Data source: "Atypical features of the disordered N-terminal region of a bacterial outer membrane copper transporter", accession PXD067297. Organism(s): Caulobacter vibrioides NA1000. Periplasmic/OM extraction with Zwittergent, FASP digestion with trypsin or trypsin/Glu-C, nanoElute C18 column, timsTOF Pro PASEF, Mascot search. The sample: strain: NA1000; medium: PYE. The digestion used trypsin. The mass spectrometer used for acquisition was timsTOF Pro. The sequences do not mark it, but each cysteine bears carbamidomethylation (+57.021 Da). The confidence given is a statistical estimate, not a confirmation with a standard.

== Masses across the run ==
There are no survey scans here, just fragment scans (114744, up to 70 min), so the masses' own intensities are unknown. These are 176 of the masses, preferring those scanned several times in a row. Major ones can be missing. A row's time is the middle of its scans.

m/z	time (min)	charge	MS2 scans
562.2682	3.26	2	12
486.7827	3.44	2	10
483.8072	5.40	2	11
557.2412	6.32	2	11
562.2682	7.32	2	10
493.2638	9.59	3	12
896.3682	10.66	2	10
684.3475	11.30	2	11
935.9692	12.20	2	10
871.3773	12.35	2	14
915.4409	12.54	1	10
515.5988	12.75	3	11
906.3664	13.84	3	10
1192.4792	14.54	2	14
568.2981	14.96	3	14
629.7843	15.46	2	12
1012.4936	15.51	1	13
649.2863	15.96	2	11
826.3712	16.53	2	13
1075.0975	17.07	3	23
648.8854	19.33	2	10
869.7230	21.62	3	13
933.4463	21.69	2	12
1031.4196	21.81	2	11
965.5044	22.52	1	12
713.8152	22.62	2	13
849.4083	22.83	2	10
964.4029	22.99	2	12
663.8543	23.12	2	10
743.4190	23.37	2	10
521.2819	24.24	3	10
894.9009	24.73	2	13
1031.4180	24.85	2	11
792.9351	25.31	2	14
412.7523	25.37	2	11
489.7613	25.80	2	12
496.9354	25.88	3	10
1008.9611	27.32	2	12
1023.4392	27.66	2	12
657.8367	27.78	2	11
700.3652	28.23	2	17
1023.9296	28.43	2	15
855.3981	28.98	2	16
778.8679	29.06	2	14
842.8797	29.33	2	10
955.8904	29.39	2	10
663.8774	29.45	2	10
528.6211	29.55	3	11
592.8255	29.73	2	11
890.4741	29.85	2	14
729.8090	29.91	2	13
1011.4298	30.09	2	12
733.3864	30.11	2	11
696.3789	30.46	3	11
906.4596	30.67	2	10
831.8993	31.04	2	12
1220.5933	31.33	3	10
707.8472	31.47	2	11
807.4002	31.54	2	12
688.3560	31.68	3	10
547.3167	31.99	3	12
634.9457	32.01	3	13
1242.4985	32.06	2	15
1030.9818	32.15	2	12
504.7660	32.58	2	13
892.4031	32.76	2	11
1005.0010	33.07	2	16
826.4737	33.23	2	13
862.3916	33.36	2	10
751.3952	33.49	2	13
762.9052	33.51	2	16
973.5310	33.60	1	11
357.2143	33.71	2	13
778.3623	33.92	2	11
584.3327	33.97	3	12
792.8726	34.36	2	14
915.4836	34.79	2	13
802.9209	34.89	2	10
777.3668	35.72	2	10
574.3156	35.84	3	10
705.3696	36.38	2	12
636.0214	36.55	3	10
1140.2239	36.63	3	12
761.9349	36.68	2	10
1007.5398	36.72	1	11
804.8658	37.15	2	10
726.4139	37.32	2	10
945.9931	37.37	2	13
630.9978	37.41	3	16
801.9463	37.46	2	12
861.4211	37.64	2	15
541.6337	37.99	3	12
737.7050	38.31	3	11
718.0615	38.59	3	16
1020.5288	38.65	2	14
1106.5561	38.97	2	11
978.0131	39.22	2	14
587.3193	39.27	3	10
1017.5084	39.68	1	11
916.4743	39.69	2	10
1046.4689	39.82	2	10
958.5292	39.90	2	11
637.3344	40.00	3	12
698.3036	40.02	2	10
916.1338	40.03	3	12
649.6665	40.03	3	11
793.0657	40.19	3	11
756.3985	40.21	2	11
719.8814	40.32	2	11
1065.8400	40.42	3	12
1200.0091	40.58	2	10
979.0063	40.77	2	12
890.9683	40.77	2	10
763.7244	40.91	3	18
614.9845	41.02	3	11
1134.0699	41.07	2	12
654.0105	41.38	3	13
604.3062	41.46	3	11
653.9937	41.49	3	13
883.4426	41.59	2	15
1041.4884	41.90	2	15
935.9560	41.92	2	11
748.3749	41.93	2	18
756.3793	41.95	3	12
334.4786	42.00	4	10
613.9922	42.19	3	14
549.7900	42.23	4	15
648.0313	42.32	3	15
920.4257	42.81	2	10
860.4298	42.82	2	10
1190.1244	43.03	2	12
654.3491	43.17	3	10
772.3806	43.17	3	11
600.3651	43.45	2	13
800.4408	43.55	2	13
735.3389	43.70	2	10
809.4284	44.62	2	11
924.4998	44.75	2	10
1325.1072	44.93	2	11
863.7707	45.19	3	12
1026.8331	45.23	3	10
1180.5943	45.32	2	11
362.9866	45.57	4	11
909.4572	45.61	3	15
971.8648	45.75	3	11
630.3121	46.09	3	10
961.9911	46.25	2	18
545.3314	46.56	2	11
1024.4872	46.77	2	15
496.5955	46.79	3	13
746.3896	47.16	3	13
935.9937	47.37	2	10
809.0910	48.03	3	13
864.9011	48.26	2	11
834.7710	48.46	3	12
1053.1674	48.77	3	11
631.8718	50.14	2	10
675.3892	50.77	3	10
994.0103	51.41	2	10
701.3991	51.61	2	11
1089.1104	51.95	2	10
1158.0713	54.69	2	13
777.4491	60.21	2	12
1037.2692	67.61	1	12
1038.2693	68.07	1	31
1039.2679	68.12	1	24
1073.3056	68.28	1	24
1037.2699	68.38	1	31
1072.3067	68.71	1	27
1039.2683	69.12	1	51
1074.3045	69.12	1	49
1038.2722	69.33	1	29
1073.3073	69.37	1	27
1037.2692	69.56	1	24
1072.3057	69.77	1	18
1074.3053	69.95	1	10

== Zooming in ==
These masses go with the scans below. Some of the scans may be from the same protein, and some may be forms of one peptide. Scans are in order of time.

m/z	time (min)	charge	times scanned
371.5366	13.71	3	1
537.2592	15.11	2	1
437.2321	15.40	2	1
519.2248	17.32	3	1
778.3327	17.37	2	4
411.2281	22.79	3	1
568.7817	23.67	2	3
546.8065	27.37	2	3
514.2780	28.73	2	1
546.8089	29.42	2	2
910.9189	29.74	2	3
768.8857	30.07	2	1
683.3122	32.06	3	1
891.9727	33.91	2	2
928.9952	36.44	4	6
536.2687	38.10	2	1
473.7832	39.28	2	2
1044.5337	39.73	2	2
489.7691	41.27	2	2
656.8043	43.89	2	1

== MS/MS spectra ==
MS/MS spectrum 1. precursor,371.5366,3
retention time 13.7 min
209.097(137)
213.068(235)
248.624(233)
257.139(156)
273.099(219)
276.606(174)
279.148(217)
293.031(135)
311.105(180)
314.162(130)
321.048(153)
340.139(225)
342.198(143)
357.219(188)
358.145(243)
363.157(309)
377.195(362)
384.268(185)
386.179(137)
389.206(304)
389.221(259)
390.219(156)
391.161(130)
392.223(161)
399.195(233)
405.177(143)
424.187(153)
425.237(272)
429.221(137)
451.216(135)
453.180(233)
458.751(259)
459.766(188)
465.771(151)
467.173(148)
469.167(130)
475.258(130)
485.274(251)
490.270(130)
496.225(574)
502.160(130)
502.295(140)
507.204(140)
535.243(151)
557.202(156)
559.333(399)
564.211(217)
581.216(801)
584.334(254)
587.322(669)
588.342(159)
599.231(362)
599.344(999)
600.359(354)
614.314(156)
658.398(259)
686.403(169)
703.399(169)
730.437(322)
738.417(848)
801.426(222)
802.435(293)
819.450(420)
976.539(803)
Leading candidate: HGYRPLVDR
Confidence: 95%
Protein: Beta-lactamase repressor (CCNA_01578, A0A0H3C9S9)
Marked peaks:
209.097(137) [unassigned]
213.068(235) [unassigned]
248.624(233) [b4-H2O 2+]
257.139(156) [unassigned]
273.099(219) [unassigned]
276.606(174) [unassigned]
279.148(217) [unassigned]
293.031(135) [unassigned]
311.105(180) [unassigned]
314.162(130) [unassigned]
321.048(153) [unassigned]
340.139(225) [b3-H2O]
342.198(143) [unassigned]
357.219(188) [unassigned]
358.145(243) [b3]
363.157(309) [unassigned]
377.195(362) [unassigned]
384.268(185) [unassigned]
386.179(137) [unassigned]
389.206(304) [unassigned]
389.221(259) [y3]
390.219(156) [unassigned]
391.161(130) [unassigned]
392.223(161) [unassigned]
399.195(233) [unassigned]
405.177(143) [unassigned]
424.187(153) [unassigned]
425.237(272) [int. PLVD]
429.221(137) [unassigned]
451.216(135) [unassigned]
453.180(233) [unassigned]
458.751(259) [unassigned]
459.766(188) [y7 2+]
465.771(151) [unassigned]
467.173(148) [unassigned]
469.167(130) [unassigned]
475.258(130) [unassigned]
485.274(251) [y4-NH3]
490.270(130) [unassigned]
496.225(574) [unassigned]
502.160(130) [unassigned]
502.295(140) [y4]
507.204(140) [unassigned]
535.243(151) [unassigned]
557.202(156) [unassigned]
559.333(399) [unassigned]
564.211(217) [unassigned]
581.216(801) [unassigned]
584.334(254) [unassigned]
587.322(669) [unassigned]
588.342(159) [unassigned]
599.231(362) [unassigned]
599.344(999) [y5]
600.359(354) [unassigned]
614.314(156) [unassigned]
658.398(259) [unassigned]
686.403(169) [unassigned]
703.399(169) [unassigned]
730.437(322) [unassigned]
738.417(848) [y6-NH3]
801.426(222) [unassigned]
802.435(293) [unassigned]
819.450(420) [unassigned]
976.539(803) [unassigned]

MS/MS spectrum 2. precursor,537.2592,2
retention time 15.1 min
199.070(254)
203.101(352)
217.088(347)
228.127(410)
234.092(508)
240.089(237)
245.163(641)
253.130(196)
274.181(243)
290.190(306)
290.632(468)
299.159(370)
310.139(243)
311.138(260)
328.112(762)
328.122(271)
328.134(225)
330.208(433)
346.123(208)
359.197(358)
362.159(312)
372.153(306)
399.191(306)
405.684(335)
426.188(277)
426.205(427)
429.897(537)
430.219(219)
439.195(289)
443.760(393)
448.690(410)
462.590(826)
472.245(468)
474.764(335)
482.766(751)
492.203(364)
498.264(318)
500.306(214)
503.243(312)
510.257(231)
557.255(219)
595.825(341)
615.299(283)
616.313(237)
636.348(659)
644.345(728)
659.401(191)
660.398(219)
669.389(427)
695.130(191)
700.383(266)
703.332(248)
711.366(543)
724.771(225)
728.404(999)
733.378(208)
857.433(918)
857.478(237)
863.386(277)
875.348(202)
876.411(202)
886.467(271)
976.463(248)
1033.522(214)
Leading candidate: DTEINAADPK
Confidence: 90%
Protein: DUF1800 domain-containing protein (CCNA_02497, A0A0H3CAT6)
Marked peaks:
199.070(254) [b2-H2O]
203.101(352) [unassigned]
217.088(347) [unassigned]
228.127(410) [unassigned]
234.092(508) [unassigned]
240.089(237) [unassigned]
245.163(641) [unassigned]
253.130(196) [unassigned]
274.181(243) [unassigned]
290.190(306) [unassigned]
290.632(468) [unassigned]
299.159(370) [unassigned]
310.139(243) [unassigned]
311.138(260) [unassigned]
328.112(762) [b3-H2O]
328.122(271) [unassigned]
328.134(225) [unassigned]
330.208(433) [unassigned]
346.123(208) [b3]
359.197(358) [y3]
362.159(312) [unassigned]
372.153(306) [unassigned]
399.191(306) [unassigned]
405.684(335) [unassigned]
426.188(277) [unassigned]
426.205(427) [unassigned]
429.897(537) [unassigned]
430.219(219) [unassigned]
439.195(289) [unassigned]
443.760(393) [unassigned]
448.690(410) [unassigned]
462.590(826) [unassigned]
472.245(468) [unassigned]
474.764(335) [unassigned]
482.766(751) [unassigned]
492.203(364) [unassigned]
498.264(318) [unassigned]
500.306(214) [unassigned]
503.243(312) [unassigned]
510.257(231) [unassigned]
557.255(219) [unassigned]
595.825(341) [unassigned]
615.299(283) [y6]
616.313(237) [unassigned]
636.348(659) [unassigned]
644.345(728) [unassigned]
659.401(191) [unassigned]
660.398(219) [unassigned]
669.389(427) [unassigned]
695.130(191) [unassigned]
700.383(266) [unassigned]
703.332(248) [unassigned]
711.366(543) [y7-NH3]
724.771(225) [unassigned]
728.404(999) [y7]
733.378(208) [unassigned]
857.433(918) [y8]
857.478(237) [unassigned]
863.386(277) [unassigned]
875.348(202) [unassigned]
876.411(202) [unassigned]
886.467(271) [unassigned]
976.463(248) [unassigned]
1033.522(214) [unassigned]

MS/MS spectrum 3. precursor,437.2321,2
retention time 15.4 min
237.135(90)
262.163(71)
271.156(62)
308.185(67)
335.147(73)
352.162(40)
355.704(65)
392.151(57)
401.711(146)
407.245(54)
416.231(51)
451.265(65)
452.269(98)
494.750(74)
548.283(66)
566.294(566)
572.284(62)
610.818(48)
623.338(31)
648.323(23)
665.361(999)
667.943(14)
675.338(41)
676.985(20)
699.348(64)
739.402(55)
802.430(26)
Leading candidate: AHVDYLR
Confidence: 99%
Protein: MarR/EmrR-family transcriptional regulator (CCNA_00114, A0A0H3C604)
Marked peaks:
237.135(90) [int. HV]
262.163(71) [unassigned]
271.156(62) [unassigned]
308.185(67) [unassigned]
335.147(73) [unassigned]
352.162(40) [int. HVD]
355.704(65) [unassigned]
392.151(57) [unassigned]
401.711(146) [y6 2+]
407.245(54) [unassigned]
416.231(51) [unassigned]
451.265(65) [y3]
452.269(98) [unassigned]
494.750(74) [unassigned]
548.283(66) [y4-H2O]
566.294(566) [y4]
572.284(62) [unassigned]
610.818(48) [unassigned]
623.338(31) [unassigned]
648.323(23) [y5-NH3]
665.361(999) [y5]
667.943(14) [unassigned]
675.338(41) [unassigned]
676.985(20) [unassigned]
699.348(64) [b6]
739.402(55) [unassigned]
802.430(26) [y6]

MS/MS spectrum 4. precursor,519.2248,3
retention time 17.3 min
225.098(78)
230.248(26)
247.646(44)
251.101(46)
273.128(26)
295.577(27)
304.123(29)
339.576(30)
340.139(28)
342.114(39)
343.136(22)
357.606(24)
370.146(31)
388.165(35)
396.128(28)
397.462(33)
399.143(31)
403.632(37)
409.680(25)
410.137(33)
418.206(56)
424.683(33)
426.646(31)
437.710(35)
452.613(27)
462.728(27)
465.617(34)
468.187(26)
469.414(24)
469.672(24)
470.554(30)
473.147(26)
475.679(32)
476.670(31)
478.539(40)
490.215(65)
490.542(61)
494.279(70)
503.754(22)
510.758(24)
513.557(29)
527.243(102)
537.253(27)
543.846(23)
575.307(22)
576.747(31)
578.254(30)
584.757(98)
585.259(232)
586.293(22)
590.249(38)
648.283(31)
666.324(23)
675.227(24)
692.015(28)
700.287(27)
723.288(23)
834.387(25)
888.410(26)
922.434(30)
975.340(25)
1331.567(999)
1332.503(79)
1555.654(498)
Leading candidate: SHYDMSPEDYRR
Confidence: 99%
Protein: ROS/MUCR transcriptional regulator (CCNA_01418, A0A0H3C7B0)
Marked peaks:
225.098(78) [b2]
230.248(26) [unassigned]
247.646(44) [y3 2+]
251.101(46) [unassigned]
273.128(26) [unassigned]
295.577(27) [unassigned]
304.123(29) [unassigned]
339.576(30) [unassigned]
340.139(28) [unassigned]
342.114(39) [unassigned]
343.136(22) [unassigned]
357.606(24) [unassigned]
370.146(31) [b3-H2O]
388.165(35) [b3]
396.128(28) [unassigned]
397.462(33) [unassigned]
399.143(31) [unassigned]
403.632(37) [unassigned]
409.680(25) [unassigned]
410.137(33) [int. YDM]
418.206(56) [y6 2+]
424.683(33) [unassigned]
426.646(31) [unassigned]
437.710(35) [unassigned]
452.613(27) [unassigned]
462.728(27) [unassigned]
465.617(34) [unassigned]
468.187(26) [unassigned]
469.414(24) [unassigned]
469.672(24) [unassigned]
470.554(30) [unassigned]
473.147(26) [unassigned]
475.679(32) [unassigned]
476.670(31) [unassigned]
478.539(40) [unassigned]
490.215(65) [y11 3+]
490.542(61) [unassigned]
494.279(70) [y3]
503.754(22) [unassigned]
510.758(24) [unassigned]
513.557(29) [p-NH3 3+]
527.243(102) [y8 2+]
537.253(27) [unassigned]
543.846(23) [unassigned]
575.307(22) [unassigned]
576.747(31) [unassigned]
578.254(30) [unassigned]
584.757(98) [y9 2+]
585.259(232) [unassigned]
586.293(22) [unassigned]
590.249(38) [unassigned]
648.283(31) [unassigned]
666.324(23) [unassigned]
675.227(24) [unassigned]
692.015(28) [unassigned]
700.287(27) [unassigned]
723.288(23) [unassigned]
834.387(25) [unassigned]
888.410(26) [unassigned]
922.434(30) [y7]
975.340(25) [unassigned]
1331.567(999) [y10]
1332.503(79) [unassigned]
1555.654(498) [p]

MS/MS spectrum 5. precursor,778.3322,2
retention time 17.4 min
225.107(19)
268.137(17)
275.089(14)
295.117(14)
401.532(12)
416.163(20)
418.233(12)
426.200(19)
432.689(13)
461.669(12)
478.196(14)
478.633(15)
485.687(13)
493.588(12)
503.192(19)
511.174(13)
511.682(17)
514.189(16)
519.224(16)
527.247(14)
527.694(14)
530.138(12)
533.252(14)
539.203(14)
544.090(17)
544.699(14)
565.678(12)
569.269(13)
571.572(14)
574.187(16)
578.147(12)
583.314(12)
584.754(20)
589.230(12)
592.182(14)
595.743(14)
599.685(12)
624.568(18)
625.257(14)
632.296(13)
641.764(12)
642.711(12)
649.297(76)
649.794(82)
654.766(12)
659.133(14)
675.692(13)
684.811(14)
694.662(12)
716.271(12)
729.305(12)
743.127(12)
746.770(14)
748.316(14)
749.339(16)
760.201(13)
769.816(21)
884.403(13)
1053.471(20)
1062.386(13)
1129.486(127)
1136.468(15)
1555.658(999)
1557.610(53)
Leading candidate: SHYDMSPEDYRR
Confidence: 90%
Protein: ROS/MUCR transcriptional regulator (CCNA_01418, A0A0H3C7B0)
Marked peaks:
225.107(19) [unassigned]
268.137(17) [unassigned]
275.089(14) [unassigned]
295.117(14) [unassigned]
401.532(12) [unassigned]
416.163(20) [unassigned]
418.233(12) [unassigned]
426.200(19) [unassigned]
432.689(13) [unassigned]
461.669(12) [unassigned]
478.196(14) [unassigned]
478.633(15) [unassigned]
485.687(13) [unassigned]
493.588(12) [unassigned]
503.192(19) [b4]
511.174(13) [unassigned]
511.682(17) [unassigned]
514.189(16) [unassigned]
519.224(16) [unassigned]
527.247(14) [y8 2+]
527.694(14) [unassigned]
530.138(12) [unassigned]
533.252(14) [unassigned]
539.203(14) [unassigned]
544.090(17) [unassigned]
544.699(14) [unassigned]
565.678(12) [unassigned]
569.269(13) [unassigned]
571.572(14) [unassigned]
574.187(16) [unassigned]
578.147(12) [unassigned]
583.314(12) [unassigned]
584.754(20) [y9 2+]
589.230(12) [unassigned]
592.182(14) [unassigned]
595.743(14) [unassigned]
599.685(12) [unassigned]
624.568(18) [unassigned]
625.257(14) [unassigned]
632.296(13) [unassigned]
641.764(12) [unassigned]
642.711(12) [unassigned]
649.297(76) [unassigned]
649.794(82) [unassigned]
654.766(12) [unassigned]
659.133(14) [unassigned]
675.692(13) [unassigned]
684.811(14) [unassigned]
694.662(12) [unassigned]
716.271(12) [unassigned]
729.305(12) [unassigned]
743.127(12) [unassigned]
746.770(14) [unassigned]
748.316(14) [unassigned]
749.339(16) [unassigned]
760.201(13) [unassigned]
769.816(21) [p-NH3 2+]
884.403(13) [unassigned]
1053.471(20) [y8]
1062.386(13) [b9]
1129.486(127) [unassigned]
1136.468(15) [unassigned]
1555.658(999) [p]
1557.610(53) [unassigned]

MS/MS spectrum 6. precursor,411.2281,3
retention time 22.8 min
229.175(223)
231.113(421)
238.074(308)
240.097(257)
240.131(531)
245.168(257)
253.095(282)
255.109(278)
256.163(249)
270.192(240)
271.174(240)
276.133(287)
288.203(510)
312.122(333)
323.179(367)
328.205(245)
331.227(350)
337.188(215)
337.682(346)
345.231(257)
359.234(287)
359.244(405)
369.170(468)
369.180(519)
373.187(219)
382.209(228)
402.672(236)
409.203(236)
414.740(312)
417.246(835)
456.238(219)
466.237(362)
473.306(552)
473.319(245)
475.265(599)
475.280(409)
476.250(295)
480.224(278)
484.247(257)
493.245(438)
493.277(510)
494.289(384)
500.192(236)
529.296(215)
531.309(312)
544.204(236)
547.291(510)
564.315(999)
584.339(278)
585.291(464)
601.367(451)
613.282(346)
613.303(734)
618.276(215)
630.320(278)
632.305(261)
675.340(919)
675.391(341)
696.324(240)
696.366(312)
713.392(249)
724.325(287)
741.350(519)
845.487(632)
Leading candidate: EEKPFQAALAK
Confidence: 90%
Protein: Glucosyltransferase (CCNA_00501, A0A0H3C602)
Marked peaks:
229.175(223) [unassigned]
231.113(421) [unassigned]
238.074(308) [unassigned]
240.097(257) [unassigned]
240.131(531) [unassigned]
245.168(257) [unassigned]
253.095(282) [unassigned]
255.109(278) [unassigned]
256.163(249) [unassigned]
270.192(240) [unassigned]
271.174(240) [unassigned]
276.133(287) [unassigned]
288.203(510) [unassigned]
312.122(333) [unassigned]
323.179(367) [unassigned]
328.205(245) [unassigned]
331.227(350) [unassigned]
337.188(215) [unassigned]
337.682(346) [unassigned]
345.231(257) [unassigned]
359.234(287) [unassigned]
359.244(405) [unassigned]
369.170(468) [unassigned]
369.180(519) [b3-H2O]
373.187(219) [unassigned]
382.209(228) [unassigned]
402.672(236) [unassigned]
409.203(236) [unassigned]
414.740(312) [y8-NH3 2+]
417.246(835) [unassigned]
456.238(219) [unassigned]
466.237(362) [b4-H2O]
473.306(552) [y5]
473.319(245) [unassigned]
475.265(599) [unassigned]
475.280(409) [unassigned]
476.250(295) [unassigned]
480.224(278) [unassigned]
484.247(257) [b4]
493.245(438) [unassigned]
493.277(510) [unassigned]
494.289(384) [unassigned]
500.192(236) [unassigned]
529.296(215) [unassigned]
531.309(312) [unassigned]
544.204(236) [unassigned]
547.291(510) [unassigned]
564.315(999) [unassigned]
584.339(278) [y6-NH3]
585.291(464) [unassigned]
601.367(451) [y6]
613.282(346) [unassigned]
613.303(734) [b5-H2O]
618.276(215) [unassigned]
630.320(278) [unassigned]
632.305(261) [unassigned]
675.340(919) [unassigned]
675.391(341) [unassigned]
696.324(240) [unassigned]
696.366(312) [unassigned]
713.392(249) [unassigned]
724.325(287) [unassigned]
741.350(519) [b6-H2O]
845.487(632) [y8]

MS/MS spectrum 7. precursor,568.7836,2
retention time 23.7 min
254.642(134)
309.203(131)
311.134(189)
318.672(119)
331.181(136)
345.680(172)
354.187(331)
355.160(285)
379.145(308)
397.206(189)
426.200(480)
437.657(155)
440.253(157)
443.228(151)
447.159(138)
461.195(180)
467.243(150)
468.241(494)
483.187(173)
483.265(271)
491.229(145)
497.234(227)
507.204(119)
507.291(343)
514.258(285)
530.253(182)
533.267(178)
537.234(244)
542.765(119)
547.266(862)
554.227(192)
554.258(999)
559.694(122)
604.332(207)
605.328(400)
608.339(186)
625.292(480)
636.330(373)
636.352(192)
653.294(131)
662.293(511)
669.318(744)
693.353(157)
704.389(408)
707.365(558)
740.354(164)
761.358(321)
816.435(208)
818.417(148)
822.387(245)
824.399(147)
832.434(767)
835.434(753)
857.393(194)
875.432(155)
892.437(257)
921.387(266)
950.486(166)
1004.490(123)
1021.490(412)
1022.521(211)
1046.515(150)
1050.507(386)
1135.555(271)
Leading candidate: GEPIAPQEAQP
Confidence: 99%
Protein: Glucosyltransferase (CCNA_00501, A0A0H3C602)
Marked peaks:
254.642(134) [unassigned]
309.203(131) [unassigned]
311.134(189) [unassigned]
318.672(119) [unassigned]
331.181(136) [unassigned]
345.680(172) [unassigned]
354.187(331) [unassigned]
355.160(285) [int. PQE]
379.145(308) [unassigned]
397.206(189) [b4]
426.200(480) [y4-H2O]
437.657(155) [unassigned]
440.253(157) [unassigned]
443.228(151) [unassigned]
447.159(138) [unassigned]
461.195(180) [unassigned]
467.243(150) [unassigned]
468.241(494) [b5]
483.187(173) [unassigned]
483.265(271) [unassigned]
491.229(145) [unassigned]
497.234(227) [unassigned]
507.204(119) [unassigned]
507.291(343) [int. PIAPQ]
514.258(285) [unassigned]
530.253(182) [unassigned]
533.267(178) [unassigned]
537.234(244) [unassigned]
542.765(119) [unassigned]
547.266(862) [unassigned]
554.227(192) [unassigned]
554.258(999) [y5-H2O]
559.694(122) [unassigned]
604.332(207) [unassigned]
605.328(400) [unassigned]
608.339(186) [unassigned]
625.292(480) [unassigned]
636.330(373) [int. PIAPQE]
636.352(192) [unassigned]
653.294(131) [unassigned]
662.293(511) [unassigned]
669.318(744) [y6]
693.353(157) [b7]
704.389(408) [unassigned]
707.365(558) [unassigned]
740.354(164) [y7]
761.358(321) [unassigned]
816.435(208) [unassigned]
818.417(148) [unassigned]
822.387(245) [b8]
824.399(147) [unassigned]
832.434(767) [unassigned]
835.434(753) [y8-H2O]
857.393(194) [unassigned]
875.432(155) [unassigned]
892.437(257) [unassigned]
921.387(266) [unassigned]
950.486(166) [y9]
1004.490(123) [unassigned]
1021.490(412) [b10]
1022.521(211) [unassigned]
1046.515(150) [unassigned]
1050.507(386) [unassigned]
1135.555(271) [unassigned]

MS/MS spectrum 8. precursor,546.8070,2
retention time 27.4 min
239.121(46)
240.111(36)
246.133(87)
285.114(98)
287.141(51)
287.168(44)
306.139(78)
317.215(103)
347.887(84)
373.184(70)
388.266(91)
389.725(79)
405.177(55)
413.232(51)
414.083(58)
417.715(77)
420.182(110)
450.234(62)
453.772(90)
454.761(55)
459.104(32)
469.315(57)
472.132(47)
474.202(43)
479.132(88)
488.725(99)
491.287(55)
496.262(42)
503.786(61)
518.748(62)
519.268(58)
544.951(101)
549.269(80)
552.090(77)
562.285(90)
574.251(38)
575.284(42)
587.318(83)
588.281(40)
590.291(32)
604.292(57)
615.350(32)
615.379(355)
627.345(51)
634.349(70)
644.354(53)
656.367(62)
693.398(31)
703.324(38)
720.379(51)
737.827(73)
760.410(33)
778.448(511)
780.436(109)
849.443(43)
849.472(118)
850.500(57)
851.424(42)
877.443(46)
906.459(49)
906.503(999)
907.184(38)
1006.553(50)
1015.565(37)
Leading candidate: SVGAYQVAGLK
Confidence: 99%
Protein: DUF1800 domain-containing protein (CCNA_02497, A0A0H3CAT6)
Marked peaks:
239.121(46) [unassigned]
240.111(36) [unassigned]
246.133(87) [unassigned]
285.114(98) [unassigned]
287.141(51) [unassigned]
287.168(44) [unassigned]
306.139(78) [unassigned]
317.215(103) [y3]
347.887(84) [unassigned]
373.184(70) [unassigned]
388.266(91) [unassigned]
389.725(79) [y7 2+]
405.177(55) [unassigned]
413.232(51) [unassigned]
414.083(58) [unassigned]
417.715(77) [unassigned]
420.182(110) [unassigned]
450.234(62) [unassigned]
453.772(90) [unassigned]
454.761(55) [unassigned]
459.104(32) [unassigned]
469.315(57) [unassigned]
472.132(47) [unassigned]
474.202(43) [unassigned]
479.132(88) [unassigned]
488.725(99) [unassigned]
491.287(55) [unassigned]
496.262(42) [unassigned]
503.786(61) [unassigned]
518.748(62) [unassigned]
519.268(58) [unassigned]
544.951(101) [unassigned]
549.269(80) [unassigned]
552.090(77) [unassigned]
562.285(90) [unassigned]
574.251(38) [unassigned]
575.284(42) [unassigned]
587.318(83) [unassigned]
588.281(40) [b6-H2O]
590.291(32) [unassigned]
604.292(57) [unassigned]
615.350(32) [unassigned]
615.379(355) [y6]
627.345(51) [unassigned]
634.349(70) [unassigned]
644.354(53) [unassigned]
656.367(62) [unassigned]
693.398(31) [unassigned]
703.324(38) [unassigned]
720.379(51) [unassigned]
737.827(73) [unassigned]
760.410(33) [unassigned]
778.448(511) [y7]
780.436(109) [unassigned]
849.443(43) [unassigned]
849.472(118) [y8]
850.500(57) [unassigned]
851.424(42) [unassigned]
877.443(46) [unassigned]
906.459(49) [unassigned]
906.503(999) [y9]
907.184(38) [unassigned]
1006.553(50) [unassigned]
1015.565(37) [unassigned]

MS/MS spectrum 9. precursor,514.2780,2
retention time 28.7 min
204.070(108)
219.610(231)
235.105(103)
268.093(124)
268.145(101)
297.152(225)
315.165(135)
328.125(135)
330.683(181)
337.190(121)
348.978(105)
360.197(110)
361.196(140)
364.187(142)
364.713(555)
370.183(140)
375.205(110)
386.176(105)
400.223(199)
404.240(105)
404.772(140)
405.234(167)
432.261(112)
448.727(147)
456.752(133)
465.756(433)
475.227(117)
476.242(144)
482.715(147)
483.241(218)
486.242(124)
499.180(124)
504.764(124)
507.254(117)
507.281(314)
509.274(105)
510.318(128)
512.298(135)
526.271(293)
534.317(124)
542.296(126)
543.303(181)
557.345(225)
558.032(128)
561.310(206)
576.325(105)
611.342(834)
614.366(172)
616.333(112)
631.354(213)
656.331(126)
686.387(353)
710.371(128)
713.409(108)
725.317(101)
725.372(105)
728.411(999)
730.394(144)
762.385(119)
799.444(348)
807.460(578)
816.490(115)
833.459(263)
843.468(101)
Leading candidate: EVAPAQWVK
Confidence: 85%
Close rivals: none of these (15%)
Protein: DUF1800 domain-containing protein (CCNA_02497, A0A0H3CAT6)
Marked peaks:
204.070(108) [unassigned]
219.610(231) [unassigned]
235.105(103) [unassigned]
268.093(124) [unassigned]
268.145(101) [unassigned]
297.152(225) [unassigned]
315.165(135) [unassigned]
328.125(135) [unassigned]
330.683(181) [unassigned]
337.190(121) [unassigned]
348.978(105) [unassigned]
360.197(110) [unassigned]
361.196(140) [unassigned]
364.187(142) [unassigned]
364.713(555) [y6 2+]
370.183(140) [unassigned]
375.205(110) [unassigned]
386.176(105) [unassigned]
400.223(199) [y7 2+]
404.240(105) [unassigned]
404.772(140) [unassigned]
405.234(167) [unassigned]
432.261(112) [y3]
448.727(147) [unassigned]
456.752(133) [unassigned]
465.756(433) [unassigned]
475.227(117) [unassigned]
476.242(144) [unassigned]
482.715(147) [unassigned]
483.241(218) [unassigned]
486.242(124) [unassigned]
499.180(124) [unassigned]
504.764(124) [unassigned]
507.254(117) [unassigned]
507.281(314) [unassigned]
509.274(105) [unassigned]
510.318(128) [unassigned]
512.298(135) [unassigned]
526.271(293) [unassigned]
534.317(124) [unassigned]
542.296(126) [unassigned]
543.303(181) [y4-NH3]
557.345(225) [unassigned]
558.032(128) [unassigned]
561.310(206) [unassigned]
576.325(105) [unassigned]
611.342(834) [unassigned]
614.366(172) [unassigned]
616.333(112) [unassigned]
631.354(213) [y5]
656.331(126) [unassigned]
686.387(353) [unassigned]
710.371(128) [unassigned]
713.409(108) [unassigned]
725.317(101) [unassigned]
725.372(105) [unassigned]
728.411(999) [y6]
730.394(144) [unassigned]
762.385(119) [unassigned]
799.444(348) [y7]
807.460(578) [unassigned]
816.490(115) [unassigned]
833.459(263) [unassigned]
843.468(101) [unassigned]

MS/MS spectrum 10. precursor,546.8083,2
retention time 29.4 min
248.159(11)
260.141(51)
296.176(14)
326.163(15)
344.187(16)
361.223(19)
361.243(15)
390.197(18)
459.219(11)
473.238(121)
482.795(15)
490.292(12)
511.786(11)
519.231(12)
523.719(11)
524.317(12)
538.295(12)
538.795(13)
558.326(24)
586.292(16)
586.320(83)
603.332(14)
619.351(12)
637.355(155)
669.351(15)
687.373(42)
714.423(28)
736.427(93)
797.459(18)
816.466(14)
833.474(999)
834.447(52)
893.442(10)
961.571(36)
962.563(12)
Leading candidate: MKPVFEITK
Confidence: 99%
Protein: 6-carboxy-5,6,7,8-tetrahydropterin synthase (CCNA_03260, A0A0H3CB73)
Marked peaks:
248.159(11) [y2]
260.141(51) [b2]
296.176(14) [unassigned]
326.163(15) [unassigned]
344.187(16) [unassigned]
361.223(19) [unassigned]
361.243(15) [y3]
390.197(18) [unassigned]
459.219(11) [unassigned]
473.238(121) [int. PVFE]
482.795(15) [unassigned]
490.292(12) [y4]
511.786(11) [unassigned]
519.231(12) [unassigned]
523.719(11) [unassigned]
524.317(12) [unassigned]
538.295(12) [p-NH3 2+]
538.795(13) [p-NH3 2+ isotope]
558.326(24) [unassigned]
586.292(16) [unassigned]
586.320(83) [int. PVFEI]
603.332(14) [b5]
619.351(12) [y5-H2O]
637.355(155) [y5]
669.351(15) [unassigned]
687.373(42) [int. PVFEIT]
714.423(28) [unassigned]
736.427(93) [y6]
797.459(18) [unassigned]
816.466(14) [y7-NH3]
833.474(999) [y7]
834.447(52) [unassigned]
893.442(10) [unassigned]
961.571(36) [y8]
962.563(12) [unassigned]

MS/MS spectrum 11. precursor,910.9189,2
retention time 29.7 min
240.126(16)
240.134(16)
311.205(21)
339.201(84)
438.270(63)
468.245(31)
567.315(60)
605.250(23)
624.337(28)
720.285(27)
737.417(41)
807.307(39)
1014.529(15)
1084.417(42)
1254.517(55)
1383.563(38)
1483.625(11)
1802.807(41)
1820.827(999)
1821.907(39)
Leading candidate: PAAVVEGLNYSDGDEER
Confidence: 99%
Protein: Glucosyltransferase (CCNA_00501, A0A0H3C602)
Marked peaks:
240.126(16) [unassigned]
240.134(16) [b3]
311.205(21) [a4]
339.201(84) [b4]
438.270(63) [b5]
468.245(31) [unassigned]
567.315(60) [b6]
605.250(23) [y5]
624.337(28) [b7]
720.285(27) [y6]
737.417(41) [b8]
807.307(39) [y7]
1014.529(15) [b10]
1084.417(42) [y9]
1254.517(55) [y11]
1383.563(38) [y12]
1483.625(11) [unassigned]
1802.807(41) [unassigned]
1820.827(999) [p]
1821.907(39) [unassigned]

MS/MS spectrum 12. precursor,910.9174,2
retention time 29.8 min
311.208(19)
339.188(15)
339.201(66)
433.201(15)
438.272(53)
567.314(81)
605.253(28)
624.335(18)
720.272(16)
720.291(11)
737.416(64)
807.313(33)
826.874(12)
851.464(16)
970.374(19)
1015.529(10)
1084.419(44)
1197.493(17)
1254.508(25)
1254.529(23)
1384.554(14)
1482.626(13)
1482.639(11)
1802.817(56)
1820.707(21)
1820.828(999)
Same precursor as scan 11 and at about the same time. Shared peaks include that scan's b6, b7, b8, y5, y6, y7, y9 and y11.
Leading candidate: PAAVVEGLNYSDGDEER
Confidence: 99%
Protein: Glucosyltransferase (CCNA_00501, A0A0H3C602)
Marked peaks:
311.208(19) [a4]
339.188(15) [unassigned]
339.201(66) [b4]
433.201(15) [y3]
438.272(53) [b5]
567.314(81) [b6]
605.253(28) [y5]
624.335(18) [b7]
720.272(16) [y6]
720.291(11) [unassigned]
737.416(64) [b8]
807.313(33) [y7]
826.874(12) [y15 2+]
851.464(16) [b9]
970.374(19) [y8]
1015.529(10) [unassigned]
1084.419(44) [y9]
1197.493(17) [y10]
1254.508(25) [unassigned]
1254.529(23) [y11]
1384.554(14) [unassigned]
1482.626(13) [unassigned]
1482.639(11) [y13]
1802.817(56) [unassigned]
1820.707(21) [unassigned]
1820.828(999) [p]

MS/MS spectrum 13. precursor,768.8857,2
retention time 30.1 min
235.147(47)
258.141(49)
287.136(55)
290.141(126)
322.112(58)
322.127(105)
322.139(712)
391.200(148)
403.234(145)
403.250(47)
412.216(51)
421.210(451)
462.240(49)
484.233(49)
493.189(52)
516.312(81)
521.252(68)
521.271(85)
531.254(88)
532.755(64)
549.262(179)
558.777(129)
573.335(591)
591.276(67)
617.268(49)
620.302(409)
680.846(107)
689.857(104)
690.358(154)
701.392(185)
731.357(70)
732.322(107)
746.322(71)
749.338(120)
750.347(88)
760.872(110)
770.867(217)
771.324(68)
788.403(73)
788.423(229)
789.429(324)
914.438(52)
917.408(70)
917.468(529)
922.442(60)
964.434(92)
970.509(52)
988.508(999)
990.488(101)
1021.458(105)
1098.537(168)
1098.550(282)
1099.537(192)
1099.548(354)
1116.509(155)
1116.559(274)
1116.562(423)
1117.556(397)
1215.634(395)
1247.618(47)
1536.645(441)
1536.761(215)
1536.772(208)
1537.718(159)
Leading candidate: SAYVQAESQGLLDR
Confidence: 99%
Protein: Beta-lactamase repressor (CCNA_01578, A0A0H3C9S9)
Marked peaks:
235.147(47) [unassigned]
258.141(49) [unassigned]
287.136(55) [unassigned]
290.141(126) [y2]
322.112(58) [unassigned]
322.127(105) [unassigned]
322.139(712) [b3]
391.200(148) [unassigned]
403.234(145) [y3]
403.250(47) [unassigned]
412.216(51) [unassigned]
421.210(451) [b4]
462.240(49) [unassigned]
484.233(49) [unassigned]
493.189(52) [unassigned]
516.312(81) [y4]
521.252(68) [unassigned]
521.271(85) [a5]
531.254(88) [b5-H2O]
532.755(64) [unassigned]
549.262(179) [b5]
558.777(129) [y10 2+]
573.335(591) [y5]
591.276(67) [unassigned]
617.268(49) [unassigned]
620.302(409) [b6]
680.846(107) [y12-H2O 2+]
689.857(104) [y12 2+]
690.358(154) [y12 2+ isotope]
701.392(185) [y6]
731.357(70) [unassigned]
732.322(107) [b7-NH3]
746.322(71) [unassigned]
749.338(120) [b7]
750.347(88) [b7 isotope]
760.872(110) [unassigned]
770.867(217) [unassigned]
771.324(68) [unassigned]
788.403(73) [unassigned]
788.423(229) [y7]
789.429(324) [unassigned]
914.438(52) [unassigned]
917.408(70) [unassigned]
917.468(529) [y8]
922.442(60) [unassigned]
964.434(92) [b9]
970.509(52) [y9-H2O]
988.508(999) [y9]
990.488(101) [unassigned]
1021.458(105) [b10]
1098.537(168) [unassigned]
1098.550(282) [y10-H2O]
1099.537(192) [y10-NH3]
1099.548(354) [y10-H2O isotope]
1116.509(155) [unassigned]
1116.559(274) [unassigned]
1116.562(423) [y10]
1117.556(397) [y10 isotope]
1215.634(395) [y11]
1247.618(47) [b12]
1536.645(441) [unassigned]
1536.761(215) [p]
1536.772(208) [unassigned]
1537.718(159) [unassigned]

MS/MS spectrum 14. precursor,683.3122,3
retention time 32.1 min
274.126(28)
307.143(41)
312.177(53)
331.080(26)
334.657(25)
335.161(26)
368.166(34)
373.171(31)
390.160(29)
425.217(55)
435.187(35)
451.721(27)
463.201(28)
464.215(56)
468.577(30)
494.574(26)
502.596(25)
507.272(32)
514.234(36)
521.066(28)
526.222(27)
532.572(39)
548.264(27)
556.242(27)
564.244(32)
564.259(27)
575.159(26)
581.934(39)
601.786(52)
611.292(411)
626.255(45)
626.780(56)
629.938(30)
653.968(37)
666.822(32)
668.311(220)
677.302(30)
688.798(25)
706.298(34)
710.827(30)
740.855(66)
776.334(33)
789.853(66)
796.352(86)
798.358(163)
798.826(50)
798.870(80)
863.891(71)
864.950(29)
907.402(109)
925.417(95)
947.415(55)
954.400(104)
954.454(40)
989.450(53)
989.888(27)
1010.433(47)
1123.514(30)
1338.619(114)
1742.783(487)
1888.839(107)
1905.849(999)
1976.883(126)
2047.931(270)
Leading candidate: AAYFDAAHYIEQGPSDHR
Confidence: 99%
Protein: 6-carboxy-5,6,7,8-tetrahydropterin synthase (CCNA_03260, A0A0H3CB73)
Marked peaks:
274.126(28) [unassigned]
307.143(41) [unassigned]
312.177(53) [y2]
331.080(26) [unassigned]
334.657(25) [y6 2+]
335.161(26) [unassigned]
368.166(34) [unassigned]
373.171(31) [unassigned]
390.160(29) [unassigned]
425.217(55) [unassigned]
435.187(35) [unassigned]
451.721(27) [unassigned]
463.201(28) [y8 2+]
464.215(56) [unassigned]
468.577(30) [unassigned]
494.574(26) [unassigned]
502.596(25) [unassigned]
507.272(32) [unassigned]
514.234(36) [y4]
521.066(28) [unassigned]
526.222(27) [unassigned]
532.572(39) [unassigned]
548.264(27) [unassigned]
556.242(27) [unassigned]
564.244(32) [unassigned]
564.259(27) [unassigned]
575.159(26) [unassigned]
581.934(39) [unassigned]
601.786(52) [unassigned]
611.292(411) [y5]
626.255(45) [unassigned]
626.780(56) [b11 2+]
629.938(30) [unassigned]
653.968(37) [unassigned]
666.822(32) [unassigned]
668.311(220) [y6]
677.302(30) [p-H2O 3+]
688.798(25) [unassigned]
706.298(34) [unassigned]
710.827(30) [unassigned]
740.855(66) [y13 2+]
776.334(33) [unassigned]
789.853(66) [y14-NH3 2+]
796.352(86) [unassigned]
798.358(163) [y14 2+]
798.826(50) [unassigned]
798.870(80) [unassigned]
863.891(71) [unassigned]
864.950(29) [unassigned]
907.402(109) [y8-H2O]
925.417(95) [y8]
947.415(55) [unassigned]
954.400(104) [unassigned]
954.454(40) [unassigned]
989.450(53) [unassigned]
989.888(27) [unassigned]
1010.433(47) [b9]
1123.514(30) [b10]
1338.619(114) [y11]
1742.783(487) [y15]
1888.839(107) [y16-NH3]
1905.849(999) [y16]
1976.883(126) [y17]
2047.931(270) [p]

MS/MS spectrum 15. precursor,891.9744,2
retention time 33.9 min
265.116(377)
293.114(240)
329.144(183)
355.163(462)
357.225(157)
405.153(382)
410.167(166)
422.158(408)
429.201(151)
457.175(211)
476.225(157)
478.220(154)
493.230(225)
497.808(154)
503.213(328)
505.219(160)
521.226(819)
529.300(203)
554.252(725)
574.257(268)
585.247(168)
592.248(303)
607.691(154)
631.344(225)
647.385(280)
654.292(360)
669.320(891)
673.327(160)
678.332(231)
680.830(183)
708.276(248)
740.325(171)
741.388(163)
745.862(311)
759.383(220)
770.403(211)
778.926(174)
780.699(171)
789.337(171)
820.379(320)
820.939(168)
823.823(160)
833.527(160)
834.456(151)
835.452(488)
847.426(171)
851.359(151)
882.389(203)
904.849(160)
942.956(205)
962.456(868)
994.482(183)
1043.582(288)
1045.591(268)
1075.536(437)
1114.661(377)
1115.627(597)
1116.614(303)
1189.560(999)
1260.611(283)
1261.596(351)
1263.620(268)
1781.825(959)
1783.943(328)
Leading candidate: LTIYRGEPIAPQEAQP
Confidence: 90%
Protein: Glucosyltransferase (CCNA_00501, A0A0H3C602)
Marked peaks:
265.116(377) [unassigned]
293.114(240) [unassigned]
329.144(183) [unassigned]
355.163(462) [unassigned]
357.225(157) [unassigned]
405.153(382) [unassigned]
410.167(166) [unassigned]
422.158(408) [unassigned]
429.201(151) [unassigned]
457.175(211) [unassigned]
476.225(157) [unassigned]
478.220(154) [unassigned]
493.230(225) [unassigned]
497.808(154) [unassigned]
503.213(328) [unassigned]
505.219(160) [unassigned]
521.226(819) [unassigned]
529.300(203) [unassigned]
554.252(725) [y5-H2O]
574.257(268) [unassigned]
585.247(168) [unassigned]
592.248(303) [unassigned]
607.691(154) [unassigned]
631.344(225) [unassigned]
647.385(280) [b5]
654.292(360) [unassigned]
669.320(891) [y6]
673.327(160) [unassigned]
678.332(231) [unassigned]
680.830(183) [unassigned]
708.276(248) [unassigned]
740.325(171) [unassigned]
741.388(163) [unassigned]
745.862(311) [unassigned]
759.383(220) [unassigned]
770.403(211) [b14 2+]
778.926(174) [unassigned]
780.699(171) [unassigned]
789.337(171) [unassigned]
820.379(320) [unassigned]
820.939(168) [unassigned]
823.823(160) [unassigned]
833.527(160) [unassigned]
834.456(151) [b15 2+]
835.452(488) [unassigned]
847.426(171) [unassigned]
851.359(151) [unassigned]
882.389(203) [unassigned]
904.849(160) [unassigned]
942.956(205) [unassigned]
962.456(868) [unassigned]
994.482(183) [unassigned]
1043.582(288) [b9]
1045.591(268) [unassigned]
1075.536(437) [unassigned]
1114.661(377) [unassigned]
1115.627(597) [unassigned]
1116.614(303) [unassigned]
1189.560(999) [unassigned]
1260.611(283) [unassigned]
1261.596(351) [unassigned]
1263.620(268) [unassigned]
1781.825(959) [unassigned]
1783.943(328) [unassigned]
Likely co-fragmented peptide: EYEVADIDSETGDPIK/2 at m/z 890.91, with 293.11 (b2); 422.16 (b3); 521.23 (b4); 529.30 (y5); 759.38 (y7); 1189.56 (y11)

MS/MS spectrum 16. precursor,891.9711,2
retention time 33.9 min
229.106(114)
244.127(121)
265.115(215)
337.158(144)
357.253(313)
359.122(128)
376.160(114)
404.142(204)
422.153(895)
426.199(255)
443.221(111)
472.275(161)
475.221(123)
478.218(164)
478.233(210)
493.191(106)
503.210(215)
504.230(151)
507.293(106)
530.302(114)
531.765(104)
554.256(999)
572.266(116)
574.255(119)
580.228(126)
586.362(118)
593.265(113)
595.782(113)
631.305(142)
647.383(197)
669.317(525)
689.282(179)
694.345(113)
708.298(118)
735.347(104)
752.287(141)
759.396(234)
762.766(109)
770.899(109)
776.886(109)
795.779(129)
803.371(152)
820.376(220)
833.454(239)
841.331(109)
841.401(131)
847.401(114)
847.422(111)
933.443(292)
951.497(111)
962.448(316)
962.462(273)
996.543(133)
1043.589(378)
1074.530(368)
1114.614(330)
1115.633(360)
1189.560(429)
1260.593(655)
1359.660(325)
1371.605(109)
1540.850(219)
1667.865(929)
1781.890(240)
The same precursor as scan 15 and at about the same time. The peaks in common include that scan's b5, b9 and y6.
Leading candidate: LTIYRGEPIAPQEAQP
Confidence: 90%
Protein: Glucosyltransferase (CCNA_00501, A0A0H3C602)
Marked peaks:
229.106(114) [unassigned]
244.127(121) [y2]
265.115(215) [unassigned]
337.158(144) [unassigned]
357.253(313) [unassigned]
359.122(128) [unassigned]
376.160(114) [unassigned]
404.142(204) [unassigned]
422.153(895) [unassigned]
426.199(255) [y4-H2O]
443.221(111) [unassigned]
472.275(161) [unassigned]
475.221(123) [unassigned]
478.218(164) [unassigned]
478.233(210) [unassigned]
493.191(106) [unassigned]
503.210(215) [unassigned]
504.230(151) [unassigned]
507.293(106) [int. PIAPQ]
530.302(114) [unassigned]
531.765(104) [unassigned]
554.256(999) [y5-H2O]
572.266(116) [y5]
574.255(119) [unassigned]
580.228(126) [unassigned]
586.362(118) [unassigned]
593.265(113) [unassigned]
595.782(113) [unassigned]
631.305(142) [unassigned]
647.383(197) [b5]
669.317(525) [y6]
689.282(179) [unassigned]
694.345(113) [unassigned]
708.298(118) [unassigned]
735.347(104) [unassigned]
752.287(141) [unassigned]
759.396(234) [unassigned]
762.766(109) [unassigned]
770.899(109) [unassigned]
776.886(109) [unassigned]
795.779(129) [unassigned]
803.371(152) [unassigned]
820.376(220) [unassigned]
833.454(239) [b7]
841.331(109) [unassigned]
841.401(131) [unassigned]
847.401(114) [unassigned]
847.422(111) [unassigned]
933.443(292) [unassigned]
951.497(111) [unassigned]
962.448(316) [unassigned]
962.462(273) [unassigned]
996.543(133) [unassigned]
1043.589(378) [b9]
1074.530(368) [unassigned]
1114.614(330) [b10]
1115.633(360) [unassigned]
1189.560(429) [unassigned]
1260.593(655) [unassigned]
1359.660(325) [unassigned]
1371.605(109) [unassigned]
1540.850(219) [unassigned]
1667.865(929) [b15]
1781.890(240) [unassigned]
Likely co-fragmented peptide: EYEVADIDSETGDPIK/2 at m/z 890.91, with 422.15 (b3); 472.28 (y4); 1074.53 (y10); 1260.59 (y12); 1359.66 (y13)

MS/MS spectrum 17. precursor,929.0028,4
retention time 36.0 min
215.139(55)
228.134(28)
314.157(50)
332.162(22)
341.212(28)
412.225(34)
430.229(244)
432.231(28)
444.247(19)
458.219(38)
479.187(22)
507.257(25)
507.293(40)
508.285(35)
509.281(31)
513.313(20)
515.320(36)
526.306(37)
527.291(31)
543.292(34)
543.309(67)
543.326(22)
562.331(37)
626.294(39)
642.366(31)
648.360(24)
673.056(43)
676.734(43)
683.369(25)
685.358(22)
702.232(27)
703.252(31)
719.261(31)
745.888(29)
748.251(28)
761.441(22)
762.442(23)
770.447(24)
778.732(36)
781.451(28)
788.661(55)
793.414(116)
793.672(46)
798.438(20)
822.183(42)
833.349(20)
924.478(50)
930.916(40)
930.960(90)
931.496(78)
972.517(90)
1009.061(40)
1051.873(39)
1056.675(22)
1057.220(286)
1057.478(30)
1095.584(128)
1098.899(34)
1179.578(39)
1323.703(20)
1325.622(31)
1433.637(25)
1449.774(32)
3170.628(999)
Leading candidate: no peptide assigned

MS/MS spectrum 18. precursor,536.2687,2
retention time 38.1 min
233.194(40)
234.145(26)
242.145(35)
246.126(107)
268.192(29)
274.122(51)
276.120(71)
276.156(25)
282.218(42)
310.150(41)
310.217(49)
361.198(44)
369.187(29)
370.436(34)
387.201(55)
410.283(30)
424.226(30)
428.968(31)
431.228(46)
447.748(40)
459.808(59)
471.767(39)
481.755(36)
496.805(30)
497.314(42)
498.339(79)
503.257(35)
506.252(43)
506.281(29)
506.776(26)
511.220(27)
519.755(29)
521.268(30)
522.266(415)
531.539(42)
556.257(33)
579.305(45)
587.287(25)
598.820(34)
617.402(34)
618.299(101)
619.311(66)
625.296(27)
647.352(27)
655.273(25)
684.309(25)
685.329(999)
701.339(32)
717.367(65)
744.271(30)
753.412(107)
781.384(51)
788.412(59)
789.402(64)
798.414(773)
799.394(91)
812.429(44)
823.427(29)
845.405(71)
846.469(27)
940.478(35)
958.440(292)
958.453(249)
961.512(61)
Leading candidate: LCLYFAER
Confidence: 99%
Protein: 6-carboxy-5,6,7,8-tetrahydropterin synthase (CCNA_03260, A0A0H3CB73)
Marked peaks:
233.194(40) [unassigned]
234.145(26) [unassigned]
242.145(35) [unassigned]
246.126(107) [a2]
268.192(29) [unassigned]
274.122(51) [b2]
276.120(71) [unassigned]
276.156(25) [unassigned]
282.218(42) [unassigned]
310.150(41) [unassigned]
310.217(49) [unassigned]
361.198(44) [unassigned]
369.187(29) [unassigned]
370.436(34) [unassigned]
387.201(55) [b3]
410.283(30) [unassigned]
424.226(30) [unassigned]
428.968(31) [unassigned]
431.228(46) [unassigned]
447.748(40) [unassigned]
459.808(59) [unassigned]
471.767(39) [unassigned]
481.755(36) [unassigned]
496.805(30) [unassigned]
497.314(42) [unassigned]
498.339(79) [unassigned]
503.257(35) [unassigned]
506.252(43) [unassigned]
506.281(29) [unassigned]
506.776(26) [unassigned]
511.220(27) [int. YFAE]
519.755(29) [unassigned]
521.268(30) [unassigned]
522.266(415) [y4]
531.539(42) [unassigned]
556.257(33) [unassigned]
579.305(45) [unassigned]
587.287(25) [unassigned]
598.820(34) [unassigned]
617.402(34) [unassigned]
618.299(101) [unassigned]
619.311(66) [unassigned]
625.296(27) [unassigned]
647.352(27) [unassigned]
655.273(25) [unassigned]
684.309(25) [unassigned]
685.329(999) [y5]
701.339(32) [unassigned]
717.367(65) [unassigned]
744.271(30) [unassigned]
753.412(107) [unassigned]
781.384(51) [y6-NH3]
788.412(59) [unassigned]
789.402(64) [unassigned]
798.414(773) [y6]
799.394(91) [unassigned]
812.429(44) [unassigned]
823.427(29) [unassigned]
845.405(71) [unassigned]
846.469(27) [unassigned]
940.478(35) [unassigned]
958.440(292) [y7]
958.453(249) [unassigned]
961.512(61) [unassigned]

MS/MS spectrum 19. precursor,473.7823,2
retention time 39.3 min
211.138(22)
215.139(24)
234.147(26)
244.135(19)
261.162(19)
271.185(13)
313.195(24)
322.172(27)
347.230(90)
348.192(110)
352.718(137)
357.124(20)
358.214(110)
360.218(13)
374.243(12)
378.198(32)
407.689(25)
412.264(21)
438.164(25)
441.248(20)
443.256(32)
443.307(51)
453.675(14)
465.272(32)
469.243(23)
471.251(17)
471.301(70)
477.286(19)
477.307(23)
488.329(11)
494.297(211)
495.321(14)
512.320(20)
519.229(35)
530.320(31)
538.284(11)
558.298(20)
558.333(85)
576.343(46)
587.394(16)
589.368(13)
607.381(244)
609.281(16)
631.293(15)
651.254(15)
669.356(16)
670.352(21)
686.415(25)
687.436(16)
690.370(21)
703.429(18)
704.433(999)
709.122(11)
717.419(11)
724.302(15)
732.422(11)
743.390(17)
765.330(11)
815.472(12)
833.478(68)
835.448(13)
Leading candidate: LEPLFLSK
Confidence: 99%
Protein: Glucosyltransferase (CCNA_00501, A0A0H3C602)
Marked peaks:
211.138(22) [unassigned]
215.139(24) [a2]
234.147(26) [y2]
244.135(19) [unassigned]
261.162(19) [int. LF]
271.185(13) [unassigned]
313.195(24) [unassigned]
322.172(27) [b3-H2O]
347.230(90) [y3]
348.192(110) [int. FLS]
352.718(137) [y6 2+]
357.124(20) [unassigned]
358.214(110) [int. PLF]
360.218(13) [unassigned]
374.243(12) [int. LFL]
378.198(32) [unassigned]
407.689(25) [unassigned]
412.264(21) [unassigned]
438.164(25) [unassigned]
441.248(20) [unassigned]
443.256(32) [unassigned]
443.307(51) [unassigned]
453.675(14) [unassigned]
465.272(32) [p-NH3 2+]
469.243(23) [unassigned]
471.251(17) [unassigned]
471.301(70) [unassigned]
477.286(19) [unassigned]
477.307(23) [unassigned]
488.329(11) [unassigned]
494.297(211) [y4]
495.321(14) [unassigned]
512.320(20) [unassigned]
519.229(35) [unassigned]
530.320(31) [unassigned]
538.284(11) [unassigned]
558.298(20) [unassigned]
558.333(85) [unassigned]
576.343(46) [unassigned]
587.394(16) [unassigned]
589.368(13) [y5-H2O]
607.381(244) [y5]
609.281(16) [unassigned]
631.293(15) [unassigned]
651.254(15) [unassigned]
669.356(16) [unassigned]
670.352(21) [unassigned]
686.415(25) [unassigned]
687.436(16) [unassigned]
690.370(21) [unassigned]
703.429(18) [unassigned]
704.433(999) [y6]
709.122(11) [unassigned]
717.419(11) [unassigned]
724.302(15) [unassigned]
732.422(11) [unassigned]
743.390(17) [unassigned]
765.330(11) [unassigned]
815.472(12) [y7-H2O]
833.478(68) [y7]
835.448(13) [unassigned]

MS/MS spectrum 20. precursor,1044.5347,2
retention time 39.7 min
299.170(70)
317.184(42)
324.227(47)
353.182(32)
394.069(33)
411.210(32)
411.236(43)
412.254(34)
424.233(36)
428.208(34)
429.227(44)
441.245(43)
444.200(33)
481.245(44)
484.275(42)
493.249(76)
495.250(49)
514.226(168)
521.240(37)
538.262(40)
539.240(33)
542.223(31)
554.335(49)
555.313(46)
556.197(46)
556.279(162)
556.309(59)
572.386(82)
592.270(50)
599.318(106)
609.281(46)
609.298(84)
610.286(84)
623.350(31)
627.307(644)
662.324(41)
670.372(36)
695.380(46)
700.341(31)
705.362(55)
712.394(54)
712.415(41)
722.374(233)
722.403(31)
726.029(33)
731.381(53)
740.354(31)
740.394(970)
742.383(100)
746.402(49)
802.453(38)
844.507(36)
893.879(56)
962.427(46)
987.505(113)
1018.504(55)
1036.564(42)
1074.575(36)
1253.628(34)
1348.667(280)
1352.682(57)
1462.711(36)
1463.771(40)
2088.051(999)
Leading candidate: LDAQGAAIPTYGQDDIAGLAK
Confidence: 90%
Protein: DUF1800 domain-containing protein (CCNA_02497, A0A0H3CAT6)
Marked peaks:
299.170(70) [unassigned]
317.184(42) [unassigned]
324.227(47) [unassigned]
353.182(32) [unassigned]
394.069(33) [unassigned]
411.210(32) [unassigned]
411.236(43) [unassigned]
412.254(34) [unassigned]
424.233(36) [unassigned]
428.208(34) [b4]
429.227(44) [unassigned]
441.245(43) [unassigned]
444.200(33) [unassigned]
481.245(44) [unassigned]
484.275(42) [unassigned]
493.249(76) [unassigned]
495.250(49) [unassigned]
514.226(168) [unassigned]
521.240(37) [unassigned]
538.262(40) [b6-H2O]
539.240(33) [b6-NH3]
542.223(31) [unassigned]
554.335(49) [unassigned]
555.313(46) [unassigned]
556.197(46) [unassigned]
556.279(162) [b6]
556.309(59) [unassigned]
572.386(82) [unassigned]
592.270(50) [unassigned]
599.318(106) [unassigned]
609.281(46) [unassigned]
609.298(84) [b7-H2O]
610.286(84) [b7-NH3]
623.350(31) [unassigned]
627.307(644) [b7]
662.324(41) [unassigned]
670.372(36) [y7-NH3]
695.380(46) [unassigned]
700.341(31) [unassigned]
705.362(55) [unassigned]
712.394(54) [a8]
712.415(41) [unassigned]
722.374(233) [b8-H2O]
722.403(31) [unassigned]
726.029(33) [unassigned]
731.381(53) [y14 2+]
740.354(31) [unassigned]
740.394(970) [b8]
742.383(100) [unassigned]
746.402(49) [unassigned]
802.453(38) [unassigned]
844.507(36) [unassigned]
893.879(56) [unassigned]
962.427(46) [unassigned]
987.505(113) [y10]
1018.504(55) [unassigned]
1036.564(42) [unassigned]
1074.575(36) [unassigned]
1253.628(34) [unassigned]
1348.667(280) [y13]
1352.682(57) [unassigned]
1462.711(36) [unassigned]
1463.771(40) [unassigned]
2088.051(999) [p]

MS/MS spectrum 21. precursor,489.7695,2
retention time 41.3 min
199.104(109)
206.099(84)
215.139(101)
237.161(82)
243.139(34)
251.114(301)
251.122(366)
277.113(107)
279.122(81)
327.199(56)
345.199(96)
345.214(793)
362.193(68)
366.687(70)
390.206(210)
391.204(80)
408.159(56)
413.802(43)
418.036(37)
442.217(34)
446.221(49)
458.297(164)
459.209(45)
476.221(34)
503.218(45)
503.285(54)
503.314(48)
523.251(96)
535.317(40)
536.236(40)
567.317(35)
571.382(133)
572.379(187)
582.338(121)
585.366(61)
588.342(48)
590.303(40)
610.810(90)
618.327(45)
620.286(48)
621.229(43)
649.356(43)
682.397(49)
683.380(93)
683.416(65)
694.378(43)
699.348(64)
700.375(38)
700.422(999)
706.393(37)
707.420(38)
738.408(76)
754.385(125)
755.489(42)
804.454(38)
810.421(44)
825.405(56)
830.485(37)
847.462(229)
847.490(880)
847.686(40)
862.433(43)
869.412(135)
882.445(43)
Leading candidate: MFELLPTK
Confidence: 99%
Protein: Glucosyltransferase (CCNA_00501, A0A0H3C602)
Marked peaks:
199.104(109) [unassigned]
206.099(84) [unassigned]
215.139(101) [unassigned]
237.161(82) [unassigned]
243.139(34) [unassigned]
251.114(301) [unassigned]
251.122(366) [a2]
277.113(107) [unassigned]
279.122(81) [unassigned]
327.199(56) [y3-H2O]
345.199(96) [unassigned]
345.214(793) [y3]
362.193(68) [unassigned]
366.687(70) [unassigned]
390.206(210) [unassigned]
391.204(80) [unassigned]
408.159(56) [b3]
413.802(43) [unassigned]
418.036(37) [unassigned]
442.217(34) [unassigned]
446.221(49) [unassigned]
458.297(164) [y4]
459.209(45) [unassigned]
476.221(34) [unassigned]
503.218(45) [unassigned]
503.285(54) [int. FELL]
503.314(48) [unassigned]
523.251(96) [unassigned]
535.317(40) [unassigned]
536.236(40) [unassigned]
567.317(35) [unassigned]
571.382(133) [y5]
572.379(187) [unassigned]
582.338(121) [unassigned]
585.366(61) [unassigned]
588.342(48) [unassigned]
590.303(40) [unassigned]
610.810(90) [unassigned]
618.327(45) [unassigned]
620.286(48) [unassigned]
621.229(43) [unassigned]
649.356(43) [unassigned]
682.397(49) [unassigned]
683.380(93) [unassigned]
683.416(65) [unassigned]
694.378(43) [unassigned]
699.348(64) [unassigned]
700.375(38) [unassigned]
700.422(999) [y6]
706.393(37) [unassigned]
707.420(38) [unassigned]
738.408(76) [unassigned]
754.385(125) [unassigned]
755.489(42) [unassigned]
804.454(38) [unassigned]
810.421(44) [unassigned]
825.405(56) [unassigned]
830.485(37) [unassigned]
847.462(229) [unassigned]
847.490(880) [y7]
847.686(40) [unassigned]
862.433(43) [unassigned]
869.412(135) [unassigned]
882.445(43) [unassigned]

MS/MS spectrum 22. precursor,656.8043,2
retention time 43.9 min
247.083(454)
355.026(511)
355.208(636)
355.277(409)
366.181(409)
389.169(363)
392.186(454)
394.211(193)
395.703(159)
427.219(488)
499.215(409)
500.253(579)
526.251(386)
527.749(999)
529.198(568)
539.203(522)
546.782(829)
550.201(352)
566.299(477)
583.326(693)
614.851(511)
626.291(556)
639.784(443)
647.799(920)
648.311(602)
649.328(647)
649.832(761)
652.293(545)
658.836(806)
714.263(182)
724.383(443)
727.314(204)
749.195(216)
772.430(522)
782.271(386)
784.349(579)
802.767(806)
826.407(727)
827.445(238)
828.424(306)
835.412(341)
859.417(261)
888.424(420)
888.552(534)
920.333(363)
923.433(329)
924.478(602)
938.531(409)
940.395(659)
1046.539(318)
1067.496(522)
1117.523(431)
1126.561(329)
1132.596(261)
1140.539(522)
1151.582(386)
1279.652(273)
Leading candidate: unassigned

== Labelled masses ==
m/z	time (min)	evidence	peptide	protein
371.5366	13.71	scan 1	HGYRPLVDR	Beta-lactamase repressor (A0A0H3C9S9)
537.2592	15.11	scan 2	DTEINAADPK	DUF1800 domain-containing protein (A0A0H3CAT6)
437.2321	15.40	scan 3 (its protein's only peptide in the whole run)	AHVDYLR	MarR/EmrR-family transcriptional regulator (A0A0H3C604) (rests on one peptide)
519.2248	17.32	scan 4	SHYDMSPEDYRR	ROS/MUCR transcriptional regulator (A0A0H3C7B0)
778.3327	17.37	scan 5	SHYDMSPEDYRR	ROS/MUCR transcriptional regulator (A0A0H3C7B0)
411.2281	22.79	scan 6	EEKPFQAALAK	Glucosyltransferase (A0A0H3C602)
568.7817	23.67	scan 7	GEPIAPQEAQP	Glucosyltransferase (A0A0H3C602)
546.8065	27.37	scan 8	SVGAYQVAGLK	DUF1800 domain-containing protein (A0A0H3CAT6)
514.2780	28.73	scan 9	EVAPAQWVK	DUF1800 domain-containing protein (A0A0H3CAT6)
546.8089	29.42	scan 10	MKPVFEITK	6-carboxy-5,6,7,8-tetrahydropterin synthase (A0A0H3CB73)
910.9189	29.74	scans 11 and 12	PAAVVEGLNYSDGDEER	Glucosyltransferase (A0A0H3C602)
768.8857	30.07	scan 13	SAYVQAESQGLLDR	Beta-lactamase repressor (A0A0H3C9S9)
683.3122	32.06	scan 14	AAYFDAAHYIEQGPSDHR	6-carboxy-5,6,7,8-tetrahydropterin synthase (A0A0H3CB73)
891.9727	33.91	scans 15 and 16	LTIYRGEPIAPQEAQP	Glucosyltransferase (A0A0H3C602)
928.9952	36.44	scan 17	no label	-
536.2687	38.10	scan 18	LCLYFAER	6-carboxy-5,6,7,8-tetrahydropterin synthase (A0A0H3CB73)
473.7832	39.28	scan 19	LEPLFLSK	Glucosyltransferase (A0A0H3C602)
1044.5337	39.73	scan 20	LDAQGAAIPTYGQDDIAGLAK	DUF1800 domain-containing protein (A0A0H3CAT6)
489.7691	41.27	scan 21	MFELLPTK	Glucosyltransferase (A0A0H3C602)
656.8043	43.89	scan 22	no label	-

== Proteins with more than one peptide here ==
- Scans 1 and 13: 2 peptides of Beta-lactamase repressor (CCNA_01578, A0A0H3C9S9). These scans cover residues 62-84 of its 120 residues.
- Scans 2, 8, 9 and 20: 4 peptides of DUF1800 domain-containing protein (CCNA_02497, A0A0H3CAT6). These scans cover residues 83-91, 111-120, 246-266 and 330-340 of its 601 residues.
- Scans 6, 7, 11, 12, 15, 16, 19 and 21: 6 peptides of Glucosyltransferase (CCNA_00501, A0A0H3C602). These scans cover residues 321-328, 440-447, 510-520 and 527-559 of its 559 residues.
- Scans 10, 14 and 18: 3 peptides of 6-carboxy-5,6,7,8-tetrahydropterin synthase (CCNA_03260, A0A0H3CB73). These scans cover residues 1-27 and 88-95 of its 121 residues.